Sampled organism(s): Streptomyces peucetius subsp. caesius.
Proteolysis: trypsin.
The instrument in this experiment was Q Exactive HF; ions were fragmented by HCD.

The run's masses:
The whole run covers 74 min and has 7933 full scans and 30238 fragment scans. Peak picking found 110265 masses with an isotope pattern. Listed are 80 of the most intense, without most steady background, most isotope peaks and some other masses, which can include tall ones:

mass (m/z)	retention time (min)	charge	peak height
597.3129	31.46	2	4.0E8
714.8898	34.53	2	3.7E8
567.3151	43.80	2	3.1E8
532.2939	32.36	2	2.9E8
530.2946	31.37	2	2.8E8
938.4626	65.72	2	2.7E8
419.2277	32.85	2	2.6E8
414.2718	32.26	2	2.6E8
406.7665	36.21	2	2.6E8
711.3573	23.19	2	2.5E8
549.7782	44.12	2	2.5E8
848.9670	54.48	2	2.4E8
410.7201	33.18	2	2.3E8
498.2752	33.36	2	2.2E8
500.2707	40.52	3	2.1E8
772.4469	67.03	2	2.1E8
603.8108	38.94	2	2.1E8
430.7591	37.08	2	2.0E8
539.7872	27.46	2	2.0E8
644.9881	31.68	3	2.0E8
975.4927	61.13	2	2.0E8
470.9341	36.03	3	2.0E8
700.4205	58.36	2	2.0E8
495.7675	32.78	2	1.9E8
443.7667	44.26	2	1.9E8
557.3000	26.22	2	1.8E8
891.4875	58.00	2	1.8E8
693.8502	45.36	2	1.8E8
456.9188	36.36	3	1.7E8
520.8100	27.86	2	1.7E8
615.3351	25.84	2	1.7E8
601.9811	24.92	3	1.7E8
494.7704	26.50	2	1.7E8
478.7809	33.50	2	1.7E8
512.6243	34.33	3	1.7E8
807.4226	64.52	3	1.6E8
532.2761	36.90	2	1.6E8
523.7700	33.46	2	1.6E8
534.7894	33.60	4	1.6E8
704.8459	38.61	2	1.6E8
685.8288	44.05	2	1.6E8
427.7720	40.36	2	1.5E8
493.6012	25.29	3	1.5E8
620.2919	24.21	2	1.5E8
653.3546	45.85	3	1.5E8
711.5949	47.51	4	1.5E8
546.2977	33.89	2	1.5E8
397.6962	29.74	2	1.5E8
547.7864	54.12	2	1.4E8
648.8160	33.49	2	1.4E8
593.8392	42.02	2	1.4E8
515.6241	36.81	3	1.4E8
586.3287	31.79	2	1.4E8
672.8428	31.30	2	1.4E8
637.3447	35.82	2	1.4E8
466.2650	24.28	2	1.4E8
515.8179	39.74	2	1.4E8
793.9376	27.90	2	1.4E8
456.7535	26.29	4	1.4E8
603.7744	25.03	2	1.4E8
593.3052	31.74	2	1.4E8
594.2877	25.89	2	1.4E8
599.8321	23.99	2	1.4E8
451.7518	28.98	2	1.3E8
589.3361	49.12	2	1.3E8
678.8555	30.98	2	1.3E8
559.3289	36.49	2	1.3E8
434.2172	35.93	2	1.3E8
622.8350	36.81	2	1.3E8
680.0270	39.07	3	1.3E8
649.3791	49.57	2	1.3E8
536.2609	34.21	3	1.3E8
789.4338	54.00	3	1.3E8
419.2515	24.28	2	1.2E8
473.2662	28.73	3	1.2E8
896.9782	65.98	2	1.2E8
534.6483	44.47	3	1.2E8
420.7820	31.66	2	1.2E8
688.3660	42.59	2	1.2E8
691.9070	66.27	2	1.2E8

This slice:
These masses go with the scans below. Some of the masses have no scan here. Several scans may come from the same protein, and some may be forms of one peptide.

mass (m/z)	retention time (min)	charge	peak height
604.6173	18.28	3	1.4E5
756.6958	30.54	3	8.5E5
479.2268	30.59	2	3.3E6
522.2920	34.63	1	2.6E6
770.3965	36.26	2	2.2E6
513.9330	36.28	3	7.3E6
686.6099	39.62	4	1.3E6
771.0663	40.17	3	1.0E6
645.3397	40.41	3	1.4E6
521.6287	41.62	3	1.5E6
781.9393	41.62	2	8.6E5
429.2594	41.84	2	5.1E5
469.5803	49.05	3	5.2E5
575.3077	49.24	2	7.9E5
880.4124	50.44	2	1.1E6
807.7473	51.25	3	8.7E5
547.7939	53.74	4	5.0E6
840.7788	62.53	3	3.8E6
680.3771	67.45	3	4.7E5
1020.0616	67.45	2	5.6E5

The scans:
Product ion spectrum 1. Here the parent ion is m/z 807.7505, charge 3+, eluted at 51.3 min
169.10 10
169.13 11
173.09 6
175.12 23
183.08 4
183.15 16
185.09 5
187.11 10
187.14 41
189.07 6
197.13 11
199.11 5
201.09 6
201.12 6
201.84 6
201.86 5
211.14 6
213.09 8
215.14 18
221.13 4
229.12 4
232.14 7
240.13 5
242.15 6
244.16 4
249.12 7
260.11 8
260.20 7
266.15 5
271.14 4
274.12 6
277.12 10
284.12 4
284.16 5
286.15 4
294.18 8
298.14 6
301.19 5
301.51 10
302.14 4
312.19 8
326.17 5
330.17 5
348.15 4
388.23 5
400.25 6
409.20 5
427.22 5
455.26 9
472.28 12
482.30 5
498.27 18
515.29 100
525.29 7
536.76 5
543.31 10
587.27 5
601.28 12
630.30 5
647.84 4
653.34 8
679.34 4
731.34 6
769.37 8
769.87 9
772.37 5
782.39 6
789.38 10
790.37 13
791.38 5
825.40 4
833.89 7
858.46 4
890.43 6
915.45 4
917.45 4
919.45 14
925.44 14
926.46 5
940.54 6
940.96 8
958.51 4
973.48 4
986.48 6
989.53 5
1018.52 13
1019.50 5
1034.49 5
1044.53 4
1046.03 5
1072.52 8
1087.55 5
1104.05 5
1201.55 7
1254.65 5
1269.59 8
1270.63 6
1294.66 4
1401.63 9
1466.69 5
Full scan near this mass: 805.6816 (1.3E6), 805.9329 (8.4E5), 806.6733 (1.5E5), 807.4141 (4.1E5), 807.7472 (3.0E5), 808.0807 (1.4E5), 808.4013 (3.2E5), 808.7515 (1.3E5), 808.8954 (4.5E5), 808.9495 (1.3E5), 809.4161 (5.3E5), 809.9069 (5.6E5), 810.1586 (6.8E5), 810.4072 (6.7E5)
Fragment annotation: no assignments
Sequence: no confident match

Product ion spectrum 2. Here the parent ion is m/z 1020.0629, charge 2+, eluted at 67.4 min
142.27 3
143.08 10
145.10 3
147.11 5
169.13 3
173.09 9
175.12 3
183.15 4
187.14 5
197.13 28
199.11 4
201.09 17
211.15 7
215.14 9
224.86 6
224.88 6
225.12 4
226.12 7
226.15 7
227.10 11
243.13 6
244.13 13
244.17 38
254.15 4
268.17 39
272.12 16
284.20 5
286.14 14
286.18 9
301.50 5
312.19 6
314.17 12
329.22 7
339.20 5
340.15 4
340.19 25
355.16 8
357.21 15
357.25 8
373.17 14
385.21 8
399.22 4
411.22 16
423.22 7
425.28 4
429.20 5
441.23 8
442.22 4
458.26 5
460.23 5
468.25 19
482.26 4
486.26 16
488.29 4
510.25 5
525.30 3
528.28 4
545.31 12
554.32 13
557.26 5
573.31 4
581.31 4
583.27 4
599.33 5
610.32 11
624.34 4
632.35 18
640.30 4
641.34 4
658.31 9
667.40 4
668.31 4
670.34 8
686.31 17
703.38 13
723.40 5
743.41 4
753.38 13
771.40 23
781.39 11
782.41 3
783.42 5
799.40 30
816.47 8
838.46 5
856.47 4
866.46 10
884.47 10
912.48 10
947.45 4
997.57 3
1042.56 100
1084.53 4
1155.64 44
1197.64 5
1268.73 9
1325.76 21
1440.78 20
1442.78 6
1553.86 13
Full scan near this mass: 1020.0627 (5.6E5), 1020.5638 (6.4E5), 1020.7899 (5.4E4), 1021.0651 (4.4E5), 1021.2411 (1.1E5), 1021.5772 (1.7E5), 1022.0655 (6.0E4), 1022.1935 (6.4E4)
Fragment annotation: y1 at 147.11, y2 at 244.17, y3 at 357.25, y4 at 488.29, y5 at 545.31, y6 at 632.35, y7 at 703.38, y8 at 816.47, y10 at 1042.56, y11 at 1155.64, y12 at 1268.73, y13 at 1325.76, y14 at 1440.78, y15 at 1553.86, b2 at 215.14, b3 at 286.18, b4 at 357.21, b5 at 486.26, b6 at 599.33, b8 at 771.40, b9 at 884.47, b10 at 997.57, y2-H2O at 226.15, y5-NH3 at 528.28, b2-H2O at 197.13, b3-H2O at 268.17, b4-H2O at 339.20, b5-H2O at 468.25, b8-H2O at 753.38, b9-H2O at 866.46, a2 at 187.14, a4 at 329.22, a5 at 458.26, a9 at 856.47, internal-AA at 143.08, internal-TA-CO at 145.10, internal-TA at 173.09, internal-LP-CO at 183.15, internal-PE-CO at 199.11, internal-AE at 201.09, internal-LP at 211.15, internal-EL-H2O at 225.12, internal-TAA-H2O at 226.12, internal-PE at 227.10, internal-EL at 243.13, internal-TAA at 244.13, internal-AAE at 272.12, internal-GLL at 284.20, internal-LDG at 286.14, internal-AEL at 314.17, internal-LPE at 340.19, internal-TAAE at 373.17, internal-AAEL at 385.21, internal-LDGL at 399.22, internal-PELA at 411.22, internal-AELD at 429.20
Sequence: LTAAELDGLLPELASGMLPK [very strong]

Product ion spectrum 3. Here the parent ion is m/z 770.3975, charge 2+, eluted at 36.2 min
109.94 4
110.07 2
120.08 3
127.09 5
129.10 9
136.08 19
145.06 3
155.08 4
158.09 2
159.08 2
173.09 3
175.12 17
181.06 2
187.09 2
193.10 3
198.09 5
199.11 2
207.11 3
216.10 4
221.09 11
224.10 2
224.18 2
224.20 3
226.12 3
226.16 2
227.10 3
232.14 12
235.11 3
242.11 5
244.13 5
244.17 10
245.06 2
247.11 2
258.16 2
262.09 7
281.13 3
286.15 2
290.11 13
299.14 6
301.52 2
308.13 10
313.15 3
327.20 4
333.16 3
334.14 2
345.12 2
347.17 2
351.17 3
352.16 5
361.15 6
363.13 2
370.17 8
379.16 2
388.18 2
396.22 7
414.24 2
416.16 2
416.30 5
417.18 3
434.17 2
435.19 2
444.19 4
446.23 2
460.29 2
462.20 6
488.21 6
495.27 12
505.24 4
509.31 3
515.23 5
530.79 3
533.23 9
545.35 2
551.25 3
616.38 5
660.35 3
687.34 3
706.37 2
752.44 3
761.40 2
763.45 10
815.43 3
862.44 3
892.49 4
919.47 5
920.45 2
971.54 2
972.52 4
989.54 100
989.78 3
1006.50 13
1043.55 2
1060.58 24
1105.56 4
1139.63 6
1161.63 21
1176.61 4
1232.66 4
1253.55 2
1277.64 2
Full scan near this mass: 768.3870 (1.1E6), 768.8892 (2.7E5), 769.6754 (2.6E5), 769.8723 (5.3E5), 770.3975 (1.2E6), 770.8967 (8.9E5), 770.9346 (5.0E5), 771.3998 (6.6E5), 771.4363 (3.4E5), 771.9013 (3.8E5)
Fragment annotation: y1 at 175.12, y3 at 416.30, y4 at 545.35, y5 at 616.38, y6 at 763.45, y7 at 892.49, y8 at 989.54, y8^2+ at 495.27, y9 at 1060.58, y9^2+ at 530.79, y10 at 1161.63, y11 at 1232.66, y12^2+ at 660.35, b2 at 221.09, b3 at 308.13, b4 at 379.16, b6 at 551.25, y1-NH3 at 158.09, y8-H2O at 971.54, y8-NH3 at 972.52, y9-NH3 at 1043.55, b3-H2O at 290.11, b4-H2O at 361.15, b5-H2O at 462.20, b6-H2O at 533.23, a2 at 193.10, a4 at 351.17, internal-GS at 145.06, internal-AT-H2O at 155.08, internal-SA at 159.08, internal-AT at 173.09, internal-GSA-H2O at 198.09, internal-PE-CO at 199.11, internal-GSA at 216.10, internal-ATA-H2O at 226.12, internal-PE at 227.10, internal-ATA at 244.13, internal-PEFAEL at 687.34, imm. F at 120.08, imm. Y at 136.08
Sequence: YGSATAPEFAELKR [very strong]

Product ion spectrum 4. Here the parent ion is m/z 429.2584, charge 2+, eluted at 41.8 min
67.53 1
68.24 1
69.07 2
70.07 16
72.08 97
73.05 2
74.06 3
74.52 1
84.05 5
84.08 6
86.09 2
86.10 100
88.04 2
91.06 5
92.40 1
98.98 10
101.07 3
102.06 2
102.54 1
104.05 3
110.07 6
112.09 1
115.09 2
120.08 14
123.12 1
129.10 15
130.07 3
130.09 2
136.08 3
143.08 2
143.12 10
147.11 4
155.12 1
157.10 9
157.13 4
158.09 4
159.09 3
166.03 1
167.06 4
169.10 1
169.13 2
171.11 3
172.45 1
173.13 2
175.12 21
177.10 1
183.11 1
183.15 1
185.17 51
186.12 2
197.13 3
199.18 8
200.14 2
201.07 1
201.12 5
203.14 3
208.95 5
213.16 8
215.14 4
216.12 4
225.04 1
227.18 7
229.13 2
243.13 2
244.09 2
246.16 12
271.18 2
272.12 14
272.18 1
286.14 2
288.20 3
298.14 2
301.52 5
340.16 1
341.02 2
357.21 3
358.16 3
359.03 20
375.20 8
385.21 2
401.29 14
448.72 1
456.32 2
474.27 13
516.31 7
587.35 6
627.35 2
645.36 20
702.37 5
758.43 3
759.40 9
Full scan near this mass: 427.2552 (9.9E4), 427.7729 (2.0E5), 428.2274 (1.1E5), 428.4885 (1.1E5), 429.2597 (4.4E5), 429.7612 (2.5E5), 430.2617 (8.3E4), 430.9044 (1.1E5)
Fragment annotation: y1 at 175.12, y2 at 288.20, y3 at 401.29, y4 at 516.31, y5 at 645.36, b2 at 213.16, y1-NH3 at 158.09, y2-NH3 at 271.18, y5-H2O at 627.35, a2 at 185.17, internal-LL-CO at 199.18, internal-IE-CO at 215.14, internal-LL at 227.18, internal-IE at 243.13, internal-IED at 358.16, imm. V at 72.08, imm. E-H2O at 84.05, imm. L/I at 86.10, imm. D at 88.04, imm. E at 102.06, imm. R-NH3 at 112.09
Sequence: VIEDLLR [very strong]

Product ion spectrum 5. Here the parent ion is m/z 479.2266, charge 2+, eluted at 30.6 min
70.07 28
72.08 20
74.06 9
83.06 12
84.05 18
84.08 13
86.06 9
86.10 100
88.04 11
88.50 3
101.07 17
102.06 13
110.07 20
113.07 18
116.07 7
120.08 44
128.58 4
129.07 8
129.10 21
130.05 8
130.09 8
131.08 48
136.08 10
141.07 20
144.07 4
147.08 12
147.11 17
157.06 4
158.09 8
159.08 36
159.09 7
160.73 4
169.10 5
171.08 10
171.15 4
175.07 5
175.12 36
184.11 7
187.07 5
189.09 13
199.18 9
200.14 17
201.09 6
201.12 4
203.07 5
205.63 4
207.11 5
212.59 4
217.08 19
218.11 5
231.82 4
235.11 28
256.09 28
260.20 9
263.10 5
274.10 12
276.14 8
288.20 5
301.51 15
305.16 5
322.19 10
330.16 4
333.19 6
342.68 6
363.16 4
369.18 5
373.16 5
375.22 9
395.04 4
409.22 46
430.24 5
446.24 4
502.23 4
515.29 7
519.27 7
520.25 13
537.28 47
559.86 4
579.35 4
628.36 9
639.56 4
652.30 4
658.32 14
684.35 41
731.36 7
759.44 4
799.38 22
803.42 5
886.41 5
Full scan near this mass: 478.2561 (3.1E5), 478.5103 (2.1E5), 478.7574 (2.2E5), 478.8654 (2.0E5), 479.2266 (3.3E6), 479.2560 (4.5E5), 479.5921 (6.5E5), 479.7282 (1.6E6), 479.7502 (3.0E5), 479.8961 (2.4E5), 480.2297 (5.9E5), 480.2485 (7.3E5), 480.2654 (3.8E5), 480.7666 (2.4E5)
Fragment annotation: y1 at 175.12, y2 at 322.19, y3 at 409.22, y4 at 537.28, y5 at 684.35, y5^2+ at 342.68, y6 at 799.38, y7 at 886.41, b2 at 159.08, b3 at 274.10, y1-NH3 at 158.09, y2-NH3 at 305.16, y4-H2O at 519.27, y4-NH3 at 520.25, b2-H2O at 141.07, b3-H2O at 256.09, a2 at 131.08, imm. Q-NH3 at 84.05, imm. D at 88.04, imm. Q at 101.07, imm. F at 120.08
Sequence: ASDFQSFR [very strong]

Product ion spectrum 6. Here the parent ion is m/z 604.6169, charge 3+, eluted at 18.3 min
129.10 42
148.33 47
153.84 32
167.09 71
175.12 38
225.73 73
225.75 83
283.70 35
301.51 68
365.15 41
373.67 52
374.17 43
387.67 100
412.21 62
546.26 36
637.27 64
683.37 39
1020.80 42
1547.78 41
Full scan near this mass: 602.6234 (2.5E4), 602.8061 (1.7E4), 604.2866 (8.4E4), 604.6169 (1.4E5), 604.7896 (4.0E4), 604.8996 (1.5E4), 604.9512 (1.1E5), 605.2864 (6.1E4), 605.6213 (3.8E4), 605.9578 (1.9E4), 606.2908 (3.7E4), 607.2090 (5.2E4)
Fragment annotation: no assignments
Sequence: no reliable match

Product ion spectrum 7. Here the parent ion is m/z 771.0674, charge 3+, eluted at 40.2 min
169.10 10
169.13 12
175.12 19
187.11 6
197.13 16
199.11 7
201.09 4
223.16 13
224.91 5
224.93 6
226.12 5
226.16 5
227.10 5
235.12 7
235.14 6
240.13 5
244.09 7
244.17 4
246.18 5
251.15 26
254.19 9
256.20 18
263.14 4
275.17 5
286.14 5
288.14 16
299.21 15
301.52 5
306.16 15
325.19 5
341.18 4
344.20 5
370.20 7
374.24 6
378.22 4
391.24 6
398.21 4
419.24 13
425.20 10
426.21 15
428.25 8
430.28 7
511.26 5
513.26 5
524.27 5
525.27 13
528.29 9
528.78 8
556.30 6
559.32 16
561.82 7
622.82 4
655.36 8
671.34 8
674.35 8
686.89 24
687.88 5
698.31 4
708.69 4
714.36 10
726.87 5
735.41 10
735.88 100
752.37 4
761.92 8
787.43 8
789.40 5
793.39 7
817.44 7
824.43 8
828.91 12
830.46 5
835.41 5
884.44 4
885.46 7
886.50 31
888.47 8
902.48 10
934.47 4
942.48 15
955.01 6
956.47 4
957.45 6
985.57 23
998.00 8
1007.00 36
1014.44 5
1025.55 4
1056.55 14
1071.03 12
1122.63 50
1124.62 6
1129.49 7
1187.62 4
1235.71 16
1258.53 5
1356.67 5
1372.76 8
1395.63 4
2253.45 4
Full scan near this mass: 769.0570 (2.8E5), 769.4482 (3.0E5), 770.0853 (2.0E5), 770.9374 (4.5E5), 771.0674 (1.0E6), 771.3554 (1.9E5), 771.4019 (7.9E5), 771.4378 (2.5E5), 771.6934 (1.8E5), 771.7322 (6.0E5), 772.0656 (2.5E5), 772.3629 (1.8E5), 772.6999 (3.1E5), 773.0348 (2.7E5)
Fragment annotation: y3 at 275.17, y4 at 374.24, y8 at 817.44, y9 at 888.47, y10 at 1025.55, y10^2+ at 513.26, y17^2+ at 884.44, b2 at 187.11, b2-H2O at 169.10, b3-H2O at 240.13, b4-H2O at 341.18, b16-NH3^2+ at 789.40, b18-H2O^2+ at 902.48
Sequence: VSATIAVKDVDDAHATLNDVGAK selected as M+1 [moderate]

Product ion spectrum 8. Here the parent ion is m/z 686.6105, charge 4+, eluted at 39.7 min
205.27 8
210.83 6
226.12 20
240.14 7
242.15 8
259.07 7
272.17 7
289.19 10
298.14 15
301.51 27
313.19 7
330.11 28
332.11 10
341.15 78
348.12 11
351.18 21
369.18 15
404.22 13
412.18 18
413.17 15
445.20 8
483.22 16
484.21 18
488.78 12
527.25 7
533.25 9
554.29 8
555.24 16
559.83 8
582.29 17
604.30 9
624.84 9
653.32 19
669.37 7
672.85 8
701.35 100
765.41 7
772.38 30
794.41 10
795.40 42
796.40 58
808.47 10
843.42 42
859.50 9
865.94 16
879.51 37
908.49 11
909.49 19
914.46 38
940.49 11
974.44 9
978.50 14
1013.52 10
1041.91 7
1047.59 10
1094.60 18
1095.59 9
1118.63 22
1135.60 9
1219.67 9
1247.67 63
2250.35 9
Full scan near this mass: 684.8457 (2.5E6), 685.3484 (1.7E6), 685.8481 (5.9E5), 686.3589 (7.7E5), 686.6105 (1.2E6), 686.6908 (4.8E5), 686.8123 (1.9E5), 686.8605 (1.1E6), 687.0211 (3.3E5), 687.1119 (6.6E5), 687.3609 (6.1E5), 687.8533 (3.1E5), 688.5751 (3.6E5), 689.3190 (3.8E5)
Fragment annotation: no assignments
Sequence: no peptide assigned

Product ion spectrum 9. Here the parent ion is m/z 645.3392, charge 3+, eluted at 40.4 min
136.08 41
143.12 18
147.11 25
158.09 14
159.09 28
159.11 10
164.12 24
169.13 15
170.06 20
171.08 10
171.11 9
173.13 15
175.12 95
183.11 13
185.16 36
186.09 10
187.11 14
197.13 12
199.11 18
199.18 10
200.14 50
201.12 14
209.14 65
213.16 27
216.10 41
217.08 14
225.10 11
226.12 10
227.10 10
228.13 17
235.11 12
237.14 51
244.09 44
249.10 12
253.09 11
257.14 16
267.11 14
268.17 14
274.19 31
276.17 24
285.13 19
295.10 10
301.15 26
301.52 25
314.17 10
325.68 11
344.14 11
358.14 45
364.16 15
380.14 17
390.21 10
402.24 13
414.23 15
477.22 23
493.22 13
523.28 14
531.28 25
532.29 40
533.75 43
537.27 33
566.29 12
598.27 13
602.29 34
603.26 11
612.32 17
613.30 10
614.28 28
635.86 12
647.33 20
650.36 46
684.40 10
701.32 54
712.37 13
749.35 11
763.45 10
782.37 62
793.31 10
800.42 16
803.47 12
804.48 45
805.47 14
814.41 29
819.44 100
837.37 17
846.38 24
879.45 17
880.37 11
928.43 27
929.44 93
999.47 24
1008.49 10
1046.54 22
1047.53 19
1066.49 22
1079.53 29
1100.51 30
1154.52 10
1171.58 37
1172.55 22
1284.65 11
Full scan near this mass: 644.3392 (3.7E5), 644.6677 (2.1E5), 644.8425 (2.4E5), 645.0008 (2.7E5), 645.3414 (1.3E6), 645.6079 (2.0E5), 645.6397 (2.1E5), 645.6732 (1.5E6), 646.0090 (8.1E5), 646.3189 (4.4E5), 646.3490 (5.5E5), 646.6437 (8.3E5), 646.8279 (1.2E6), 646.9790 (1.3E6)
Fragment annotation: y1 at 175.12, y4 at 477.22, y5 at 614.28, y6 at 701.32, y7 at 814.41, y8 at 928.43, y9 at 999.47, y10 at 1100.51, y11 at 1171.58, y12 at 1284.65, b2 at 237.14, b5 at 537.27, b6 at 650.36, b6^2+ at 325.68, b7 at 763.45, y1-NH3 at 158.09, y11-NH3 at 1154.52, b15-H2O^2+ at 800.42, a2 at 209.14, internal-SVN at 301.15, internal-SVNL at 414.23
Sequence: HVSVNLLATANLSHC[Carbamidomethyl]AAR [very strong]

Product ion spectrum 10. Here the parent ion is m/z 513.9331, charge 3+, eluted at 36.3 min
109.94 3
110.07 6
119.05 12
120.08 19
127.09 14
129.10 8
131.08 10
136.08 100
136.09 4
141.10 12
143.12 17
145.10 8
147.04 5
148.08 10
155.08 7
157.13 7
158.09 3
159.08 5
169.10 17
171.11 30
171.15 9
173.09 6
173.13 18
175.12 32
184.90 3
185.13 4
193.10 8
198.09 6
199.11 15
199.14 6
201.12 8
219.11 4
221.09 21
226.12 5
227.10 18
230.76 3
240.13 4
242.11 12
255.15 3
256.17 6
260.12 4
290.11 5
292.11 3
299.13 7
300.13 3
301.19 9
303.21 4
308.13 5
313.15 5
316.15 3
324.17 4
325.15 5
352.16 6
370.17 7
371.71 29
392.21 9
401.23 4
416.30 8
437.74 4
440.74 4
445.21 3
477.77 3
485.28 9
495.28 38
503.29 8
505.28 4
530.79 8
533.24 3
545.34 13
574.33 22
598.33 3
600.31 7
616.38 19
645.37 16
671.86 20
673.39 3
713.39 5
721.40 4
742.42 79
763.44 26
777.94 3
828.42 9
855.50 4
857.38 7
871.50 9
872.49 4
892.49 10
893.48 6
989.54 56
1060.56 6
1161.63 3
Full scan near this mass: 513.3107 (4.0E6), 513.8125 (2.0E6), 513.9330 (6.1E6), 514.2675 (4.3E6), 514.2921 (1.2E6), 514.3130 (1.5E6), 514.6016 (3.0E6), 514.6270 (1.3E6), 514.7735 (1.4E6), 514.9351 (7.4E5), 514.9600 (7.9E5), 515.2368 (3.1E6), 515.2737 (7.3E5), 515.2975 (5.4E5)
The same neutral mass as scan 3, at another charge and at about the same time. Recurring here: scan 3's y5, y6, y7, y8, y8^2+, y9, y9^2+ and y10.
Fragment annotation: y1 at 175.12, y2 at 303.21, y3 at 416.30, y4 at 545.34, y5 at 616.38, y6 at 763.44, y7 at 892.49, y8 at 989.54, y8^2+ at 495.28, y9 at 1060.56, y9^2+ at 530.79, y10 at 1161.63, b2 at 221.09, b3 at 308.13, y1-NH3 at 158.09, y7-H2O^2+ at 437.74, b3-H2O at 290.11, b6-H2O at 533.24, a2 at 193.10, internal-SAT-H2O at 242.11, internal-SAT at 260.12, internal-APEF at 445.21, imm. F at 120.08, imm. Y at 136.08
Sequence: YGSATAPEFAELKR [very strong]
Likely also present: AVIPAAGLGTR, charge 2, m/z 513.31; its peaks: b2 at 171.11, y5 at 503.29, y6 at 574.33, y7 at 645.37, y8 at 742.42, y9 at 855.50

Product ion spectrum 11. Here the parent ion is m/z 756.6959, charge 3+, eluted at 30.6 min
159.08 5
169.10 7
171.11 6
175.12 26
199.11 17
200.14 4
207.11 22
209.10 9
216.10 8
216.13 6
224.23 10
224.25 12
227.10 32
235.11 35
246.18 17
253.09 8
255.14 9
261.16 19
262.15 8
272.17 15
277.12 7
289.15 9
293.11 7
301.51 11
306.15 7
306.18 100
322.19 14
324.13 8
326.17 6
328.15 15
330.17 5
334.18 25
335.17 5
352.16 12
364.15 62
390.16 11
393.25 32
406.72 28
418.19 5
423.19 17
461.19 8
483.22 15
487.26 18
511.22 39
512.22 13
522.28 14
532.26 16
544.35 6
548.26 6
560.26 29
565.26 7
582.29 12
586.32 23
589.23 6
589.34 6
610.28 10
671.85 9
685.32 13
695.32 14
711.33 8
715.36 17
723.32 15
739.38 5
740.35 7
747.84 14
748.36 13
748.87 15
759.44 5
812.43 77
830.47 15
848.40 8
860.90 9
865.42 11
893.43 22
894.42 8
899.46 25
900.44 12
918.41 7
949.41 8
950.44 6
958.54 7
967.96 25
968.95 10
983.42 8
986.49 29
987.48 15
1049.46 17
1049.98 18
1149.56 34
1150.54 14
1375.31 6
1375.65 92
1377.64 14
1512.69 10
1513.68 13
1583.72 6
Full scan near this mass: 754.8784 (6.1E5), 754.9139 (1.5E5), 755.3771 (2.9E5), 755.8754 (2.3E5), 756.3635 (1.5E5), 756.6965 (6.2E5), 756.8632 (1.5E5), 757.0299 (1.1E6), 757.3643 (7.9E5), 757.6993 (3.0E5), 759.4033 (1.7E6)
Fragment annotation: y1 at 175.12, y2 at 272.17, y4 at 487.26, y5 at 586.32, y6 at 715.36, y7 at 812.43, y7^2+ at 406.72, y8 at 899.46, y9 at 986.49, y10 at 1149.56, y12 at 1375.65, y13 at 1512.69, y14 at 1583.72, y15^2+ at 860.90, y16^2+ at 918.41, y17^2+ at 967.96, b1 at 171.11, b2 at 334.18, b5 at 685.32, b7 at 893.43, b9^2+ at 560.26, y2-NH3 at 255.14, y13-H2O^2+ at 747.84, y13-NH3^2+ at 748.36, a2 at 306.18, internal-PE-CO at 199.11, internal-HA at 209.10, internal-TN at 216.10, internal-PE at 227.10, internal-DH at 253.09, internal-EY at 293.11, internal-DHA at 324.13, internal-PEV at 326.17, internal-EVT at 330.17, internal-VDH at 352.16, internal-PEY at 390.16, internal-DHAH at 461.19, y13 iso1 at 1513.68
Sequence: [Carbamidomethyl]-LYVDHAHPEYSSPEVTNPR [strong]

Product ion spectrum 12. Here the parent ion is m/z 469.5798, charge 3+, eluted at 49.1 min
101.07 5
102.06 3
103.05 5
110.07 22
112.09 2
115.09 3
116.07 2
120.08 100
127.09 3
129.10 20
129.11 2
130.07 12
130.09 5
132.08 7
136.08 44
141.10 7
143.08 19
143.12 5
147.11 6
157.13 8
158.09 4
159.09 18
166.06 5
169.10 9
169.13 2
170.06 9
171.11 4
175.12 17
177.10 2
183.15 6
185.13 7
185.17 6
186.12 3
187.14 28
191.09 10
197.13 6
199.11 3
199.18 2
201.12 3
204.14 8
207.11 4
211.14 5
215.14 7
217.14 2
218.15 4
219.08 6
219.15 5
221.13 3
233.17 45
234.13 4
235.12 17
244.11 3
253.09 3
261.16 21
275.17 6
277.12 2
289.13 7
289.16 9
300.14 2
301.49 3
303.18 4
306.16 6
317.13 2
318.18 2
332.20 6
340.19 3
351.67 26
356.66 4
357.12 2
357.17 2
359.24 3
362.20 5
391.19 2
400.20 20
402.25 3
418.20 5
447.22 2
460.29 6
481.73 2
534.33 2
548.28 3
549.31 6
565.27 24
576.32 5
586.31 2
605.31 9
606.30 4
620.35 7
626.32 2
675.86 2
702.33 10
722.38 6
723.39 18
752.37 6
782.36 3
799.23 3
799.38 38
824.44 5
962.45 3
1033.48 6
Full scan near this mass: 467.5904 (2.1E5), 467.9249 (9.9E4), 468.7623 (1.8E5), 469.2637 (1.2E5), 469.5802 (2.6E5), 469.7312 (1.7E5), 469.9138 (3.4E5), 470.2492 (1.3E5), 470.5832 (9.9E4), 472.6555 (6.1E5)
Fragment annotation: y1 at 175.12, y2 at 289.16, y3 at 418.20, y4 at 565.27, y5 at 702.33, y5^2+ at 351.67, y6 at 799.38, y6^2+ at 400.20, y7 at 962.45, y7^2+ at 481.73, y8 at 1033.48, b2 at 261.16, y1-NH3 at 158.09, y6-NH3 at 782.36, y6-H2O^2+ at 391.19, b7-H2O at 824.44, a2 at 233.17, internal-LA-CO at 157.13, internal-LA at 185.13, internal-PH at 235.12, internal-FE at 277.12, internal-FLA at 332.20, imm. E at 102.06, imm. H at 110.07, imm. R-NH3 at 112.09, imm. F at 120.08, imm. R at 129.11, imm. Y at 136.08
Sequence: LFLAYPHFENR [very strong]

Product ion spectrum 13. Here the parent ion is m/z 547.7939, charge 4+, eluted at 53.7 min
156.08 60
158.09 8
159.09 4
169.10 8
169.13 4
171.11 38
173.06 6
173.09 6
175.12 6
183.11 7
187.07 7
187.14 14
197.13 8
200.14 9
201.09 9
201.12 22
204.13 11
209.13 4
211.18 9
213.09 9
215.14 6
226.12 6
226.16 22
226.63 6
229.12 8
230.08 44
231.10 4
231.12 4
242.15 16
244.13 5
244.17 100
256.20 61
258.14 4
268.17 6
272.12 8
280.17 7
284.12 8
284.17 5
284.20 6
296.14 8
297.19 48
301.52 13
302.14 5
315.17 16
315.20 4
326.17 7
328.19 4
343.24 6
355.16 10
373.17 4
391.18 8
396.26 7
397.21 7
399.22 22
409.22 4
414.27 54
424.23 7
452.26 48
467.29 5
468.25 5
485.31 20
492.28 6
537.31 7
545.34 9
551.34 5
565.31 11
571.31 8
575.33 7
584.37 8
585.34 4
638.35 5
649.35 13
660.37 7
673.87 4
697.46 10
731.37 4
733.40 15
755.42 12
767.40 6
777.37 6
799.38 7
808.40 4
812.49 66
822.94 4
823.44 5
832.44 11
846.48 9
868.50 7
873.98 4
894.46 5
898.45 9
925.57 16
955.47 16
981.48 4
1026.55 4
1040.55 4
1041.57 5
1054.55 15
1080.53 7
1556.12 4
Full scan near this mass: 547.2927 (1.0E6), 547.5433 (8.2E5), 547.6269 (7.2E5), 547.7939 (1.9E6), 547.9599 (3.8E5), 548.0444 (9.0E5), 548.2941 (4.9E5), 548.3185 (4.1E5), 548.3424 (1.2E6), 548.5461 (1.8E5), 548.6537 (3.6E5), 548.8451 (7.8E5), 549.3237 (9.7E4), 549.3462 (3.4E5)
Fragment annotation: y1 at 156.08, y2 at 284.17, y4 at 452.26, y4^2+ at 226.63, y5 at 551.34, y7 at 755.42, y8 at 868.50, y15^2+ at 822.94, b2 at 171.11, b3 at 242.15, b7-H2O at 638.35, y15^2+ iso1 at 823.44
Sequence: AVAAETLADAYDKLGFVPAKH selected as M+1 [strong]

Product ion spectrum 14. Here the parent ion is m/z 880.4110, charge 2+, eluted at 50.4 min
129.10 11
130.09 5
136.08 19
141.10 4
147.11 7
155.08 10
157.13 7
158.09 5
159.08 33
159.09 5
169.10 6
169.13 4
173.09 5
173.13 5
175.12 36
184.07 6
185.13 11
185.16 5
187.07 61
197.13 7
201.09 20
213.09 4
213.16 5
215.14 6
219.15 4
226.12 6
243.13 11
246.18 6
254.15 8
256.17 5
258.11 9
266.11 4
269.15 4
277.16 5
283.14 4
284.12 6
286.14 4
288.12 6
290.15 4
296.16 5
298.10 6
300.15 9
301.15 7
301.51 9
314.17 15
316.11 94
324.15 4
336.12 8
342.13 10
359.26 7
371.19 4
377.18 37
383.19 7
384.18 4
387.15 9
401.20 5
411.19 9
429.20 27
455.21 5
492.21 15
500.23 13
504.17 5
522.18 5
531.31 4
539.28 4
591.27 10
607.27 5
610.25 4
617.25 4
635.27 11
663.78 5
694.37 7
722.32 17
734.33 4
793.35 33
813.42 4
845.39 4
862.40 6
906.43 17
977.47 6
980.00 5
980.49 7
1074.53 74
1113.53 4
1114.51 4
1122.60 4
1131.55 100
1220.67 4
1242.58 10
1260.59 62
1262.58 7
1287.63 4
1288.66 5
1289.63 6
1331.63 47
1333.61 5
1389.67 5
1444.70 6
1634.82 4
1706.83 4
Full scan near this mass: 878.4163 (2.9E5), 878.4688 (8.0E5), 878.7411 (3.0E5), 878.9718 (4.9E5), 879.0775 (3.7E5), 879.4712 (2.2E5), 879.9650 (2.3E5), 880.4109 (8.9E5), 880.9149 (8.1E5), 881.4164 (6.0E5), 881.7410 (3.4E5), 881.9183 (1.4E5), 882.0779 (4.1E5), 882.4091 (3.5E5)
Fragment annotation: y1 at 175.12, y2 at 290.15, y3 at 377.18, y4 at 492.21, y5 at 591.27, y6 at 722.32, y7 at 793.35, y8 at 906.43, y9 at 977.47, y10 at 1074.53, y11 at 1131.55, y12 at 1260.59, y13 at 1331.63, y14 at 1444.70, b2 at 187.07, b3 at 316.11, b4 at 429.20, b5 at 500.23, y1-NH3 at 158.09, y11-H2O at 1113.53, y11-NH3 at 1114.51, y12-H2O at 1242.58, b3-H2O at 298.10, b4-H2O at 411.19, a2 at 159.08, a3 at 288.12, a4 at 401.20, internal-PA-CO at 141.10, internal-GP at 155.08, internal-LA-CO at 157.13, internal-PA at 169.10, internal-AE-CO at 173.09, internal-LA at 185.13, internal-AE at 201.09, internal-EL-CO at 215.14, internal-GPA at 226.12, internal-EL at 243.13, internal-ALA at 256.17, internal-AEG at 258.11, internal-EGP-H2O at 266.11, internal-EGP at 284.12, internal-AEL-H2O at 296.16, internal-AEL at 314.17, internal-LAEG at 371.19
Sequence: DAELAEGPALAMVDSDR [very strong]

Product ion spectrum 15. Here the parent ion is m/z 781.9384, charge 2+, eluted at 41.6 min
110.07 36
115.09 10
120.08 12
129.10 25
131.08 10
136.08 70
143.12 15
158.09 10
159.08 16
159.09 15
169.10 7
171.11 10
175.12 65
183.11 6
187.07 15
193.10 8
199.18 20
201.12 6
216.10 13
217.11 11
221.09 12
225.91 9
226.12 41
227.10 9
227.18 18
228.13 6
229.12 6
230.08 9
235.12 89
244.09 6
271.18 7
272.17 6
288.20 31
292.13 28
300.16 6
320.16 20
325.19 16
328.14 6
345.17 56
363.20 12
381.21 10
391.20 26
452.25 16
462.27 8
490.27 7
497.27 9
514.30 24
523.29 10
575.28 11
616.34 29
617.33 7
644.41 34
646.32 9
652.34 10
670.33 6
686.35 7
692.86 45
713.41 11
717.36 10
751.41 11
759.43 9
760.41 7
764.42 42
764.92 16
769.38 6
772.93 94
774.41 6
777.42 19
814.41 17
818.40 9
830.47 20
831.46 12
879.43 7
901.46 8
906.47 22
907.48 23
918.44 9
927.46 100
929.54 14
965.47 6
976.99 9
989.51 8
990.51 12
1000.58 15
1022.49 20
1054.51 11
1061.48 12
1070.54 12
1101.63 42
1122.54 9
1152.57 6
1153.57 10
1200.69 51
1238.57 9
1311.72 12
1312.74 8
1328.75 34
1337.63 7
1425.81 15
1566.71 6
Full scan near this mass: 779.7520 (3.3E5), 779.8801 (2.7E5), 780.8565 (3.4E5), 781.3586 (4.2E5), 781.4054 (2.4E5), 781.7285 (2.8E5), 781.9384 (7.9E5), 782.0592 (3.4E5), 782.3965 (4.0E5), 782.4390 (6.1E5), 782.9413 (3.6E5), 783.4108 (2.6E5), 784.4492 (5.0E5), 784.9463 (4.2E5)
Fragment annotation: y1 at 175.12, y2 at 288.20, y6 at 644.41, y7 at 759.43, y8 at 830.47, y9 at 929.54, y10 at 1000.58, y11 at 1101.63, y12 at 1200.69, y13 at 1328.75, y14 at 1425.81, y14^2+ at 713.41, b2 at 235.12, y1-NH3 at 158.09, y2-NH3 at 271.18, y13-NH3 at 1311.72, b2-H2O at 217.11, b3-H2O at 345.17, b9-H2O at 901.46, precursor-H2O^2+ at 772.93, internal-PQV at 325.19, internal-PQVTA at 497.27, imm. H at 110.07
Sequence: HPQVTAVADTAALIR [very strong]

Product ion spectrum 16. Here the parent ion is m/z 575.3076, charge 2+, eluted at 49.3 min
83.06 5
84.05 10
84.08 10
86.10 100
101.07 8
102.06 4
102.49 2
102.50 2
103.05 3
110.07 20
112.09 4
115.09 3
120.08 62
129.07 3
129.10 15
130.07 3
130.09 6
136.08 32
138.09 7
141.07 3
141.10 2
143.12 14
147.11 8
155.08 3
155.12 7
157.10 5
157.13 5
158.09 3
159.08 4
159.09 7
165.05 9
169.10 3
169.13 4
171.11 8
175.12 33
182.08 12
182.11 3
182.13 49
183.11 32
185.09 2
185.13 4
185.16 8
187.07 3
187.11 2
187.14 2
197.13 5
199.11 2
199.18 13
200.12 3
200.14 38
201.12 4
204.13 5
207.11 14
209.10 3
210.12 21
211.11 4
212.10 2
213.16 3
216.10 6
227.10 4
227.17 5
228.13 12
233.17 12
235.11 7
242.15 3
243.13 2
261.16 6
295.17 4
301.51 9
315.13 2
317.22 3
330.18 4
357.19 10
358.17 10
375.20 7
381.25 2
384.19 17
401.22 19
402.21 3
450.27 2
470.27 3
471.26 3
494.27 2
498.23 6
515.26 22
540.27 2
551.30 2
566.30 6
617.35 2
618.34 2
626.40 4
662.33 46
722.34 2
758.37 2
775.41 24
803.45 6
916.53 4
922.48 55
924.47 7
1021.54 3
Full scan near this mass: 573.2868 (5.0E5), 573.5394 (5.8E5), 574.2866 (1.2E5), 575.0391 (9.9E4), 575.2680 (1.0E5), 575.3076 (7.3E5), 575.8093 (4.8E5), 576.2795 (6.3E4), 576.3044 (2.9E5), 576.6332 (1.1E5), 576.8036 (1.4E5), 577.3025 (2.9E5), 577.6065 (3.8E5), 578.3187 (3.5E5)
Fragment annotation: y1 at 175.12, y3 at 401.22, y4 at 515.26, y5 at 662.33, y6 at 775.41, y7 at 922.48, y8 at 1021.54, b2 at 228.13, b3 at 375.20, y1-NH3 at 158.09, y3-NH3 at 384.19, y4-NH3 at 498.23, b2-H2O at 210.12, b2-NH3 at 211.11, b3-H2O at 357.19, b3-NH3 at 358.17, b4-H2O at 470.27, b4-NH3 at 471.26, b5-H2O at 617.35, a1 at 101.07, a2 at 200.14, precursor-H2O^2+ at 566.30, internal-PE-CO at 199.11, internal-NP at 212.10, internal-PE at 227.10, internal-FL-CO at 233.17, internal-FL at 261.16, imm. E-H2O at 84.05, imm. L/I at 86.10, imm. E at 102.06, imm. R-NH3 at 112.09, imm. F at 120.08
Sequence: QVFLFNPER [very strong]

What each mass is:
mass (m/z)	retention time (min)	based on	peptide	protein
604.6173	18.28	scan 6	unassigned	-
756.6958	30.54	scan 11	[Carbamidomethyl]-LYVDHAHPEYSSPEVTNPR	-
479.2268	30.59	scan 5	ASDFQSFR	-
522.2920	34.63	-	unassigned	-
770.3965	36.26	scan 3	YGSATAPEFAELKR	-
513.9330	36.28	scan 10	YGSATAPEFAELKR	-
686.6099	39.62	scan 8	unassigned	-
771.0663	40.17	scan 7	VSATIAVKDVDDAHATLNDVGAK selected as M+1 (uncertain)	-
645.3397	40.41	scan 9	HVSVNLLATANLSHC[Carbamidomethyl]AAR	-
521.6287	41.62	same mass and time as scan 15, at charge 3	HPQVTAVADTAALIR	-
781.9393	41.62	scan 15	HPQVTAVADTAALIR	-
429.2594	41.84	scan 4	VIEDLLR	-
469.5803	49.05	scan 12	LFLAYPHFENR	-
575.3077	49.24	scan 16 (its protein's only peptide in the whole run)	QVFLFNPER	Endonuclease/exonuclease/phosphatase family protein (A0ABY6I3B8) (rests on one peptide)
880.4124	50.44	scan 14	DAELAEGPALAMVDSDR	-
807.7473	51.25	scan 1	unassigned	-
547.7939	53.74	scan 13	AVAAETLADAYDKLGFVPAKH selected as M+1	-
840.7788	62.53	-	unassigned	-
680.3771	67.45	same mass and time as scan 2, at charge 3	LTAAELDGLLPELASGMLPK	-
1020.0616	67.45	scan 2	LTAAELDGLLPELASGMLPK	-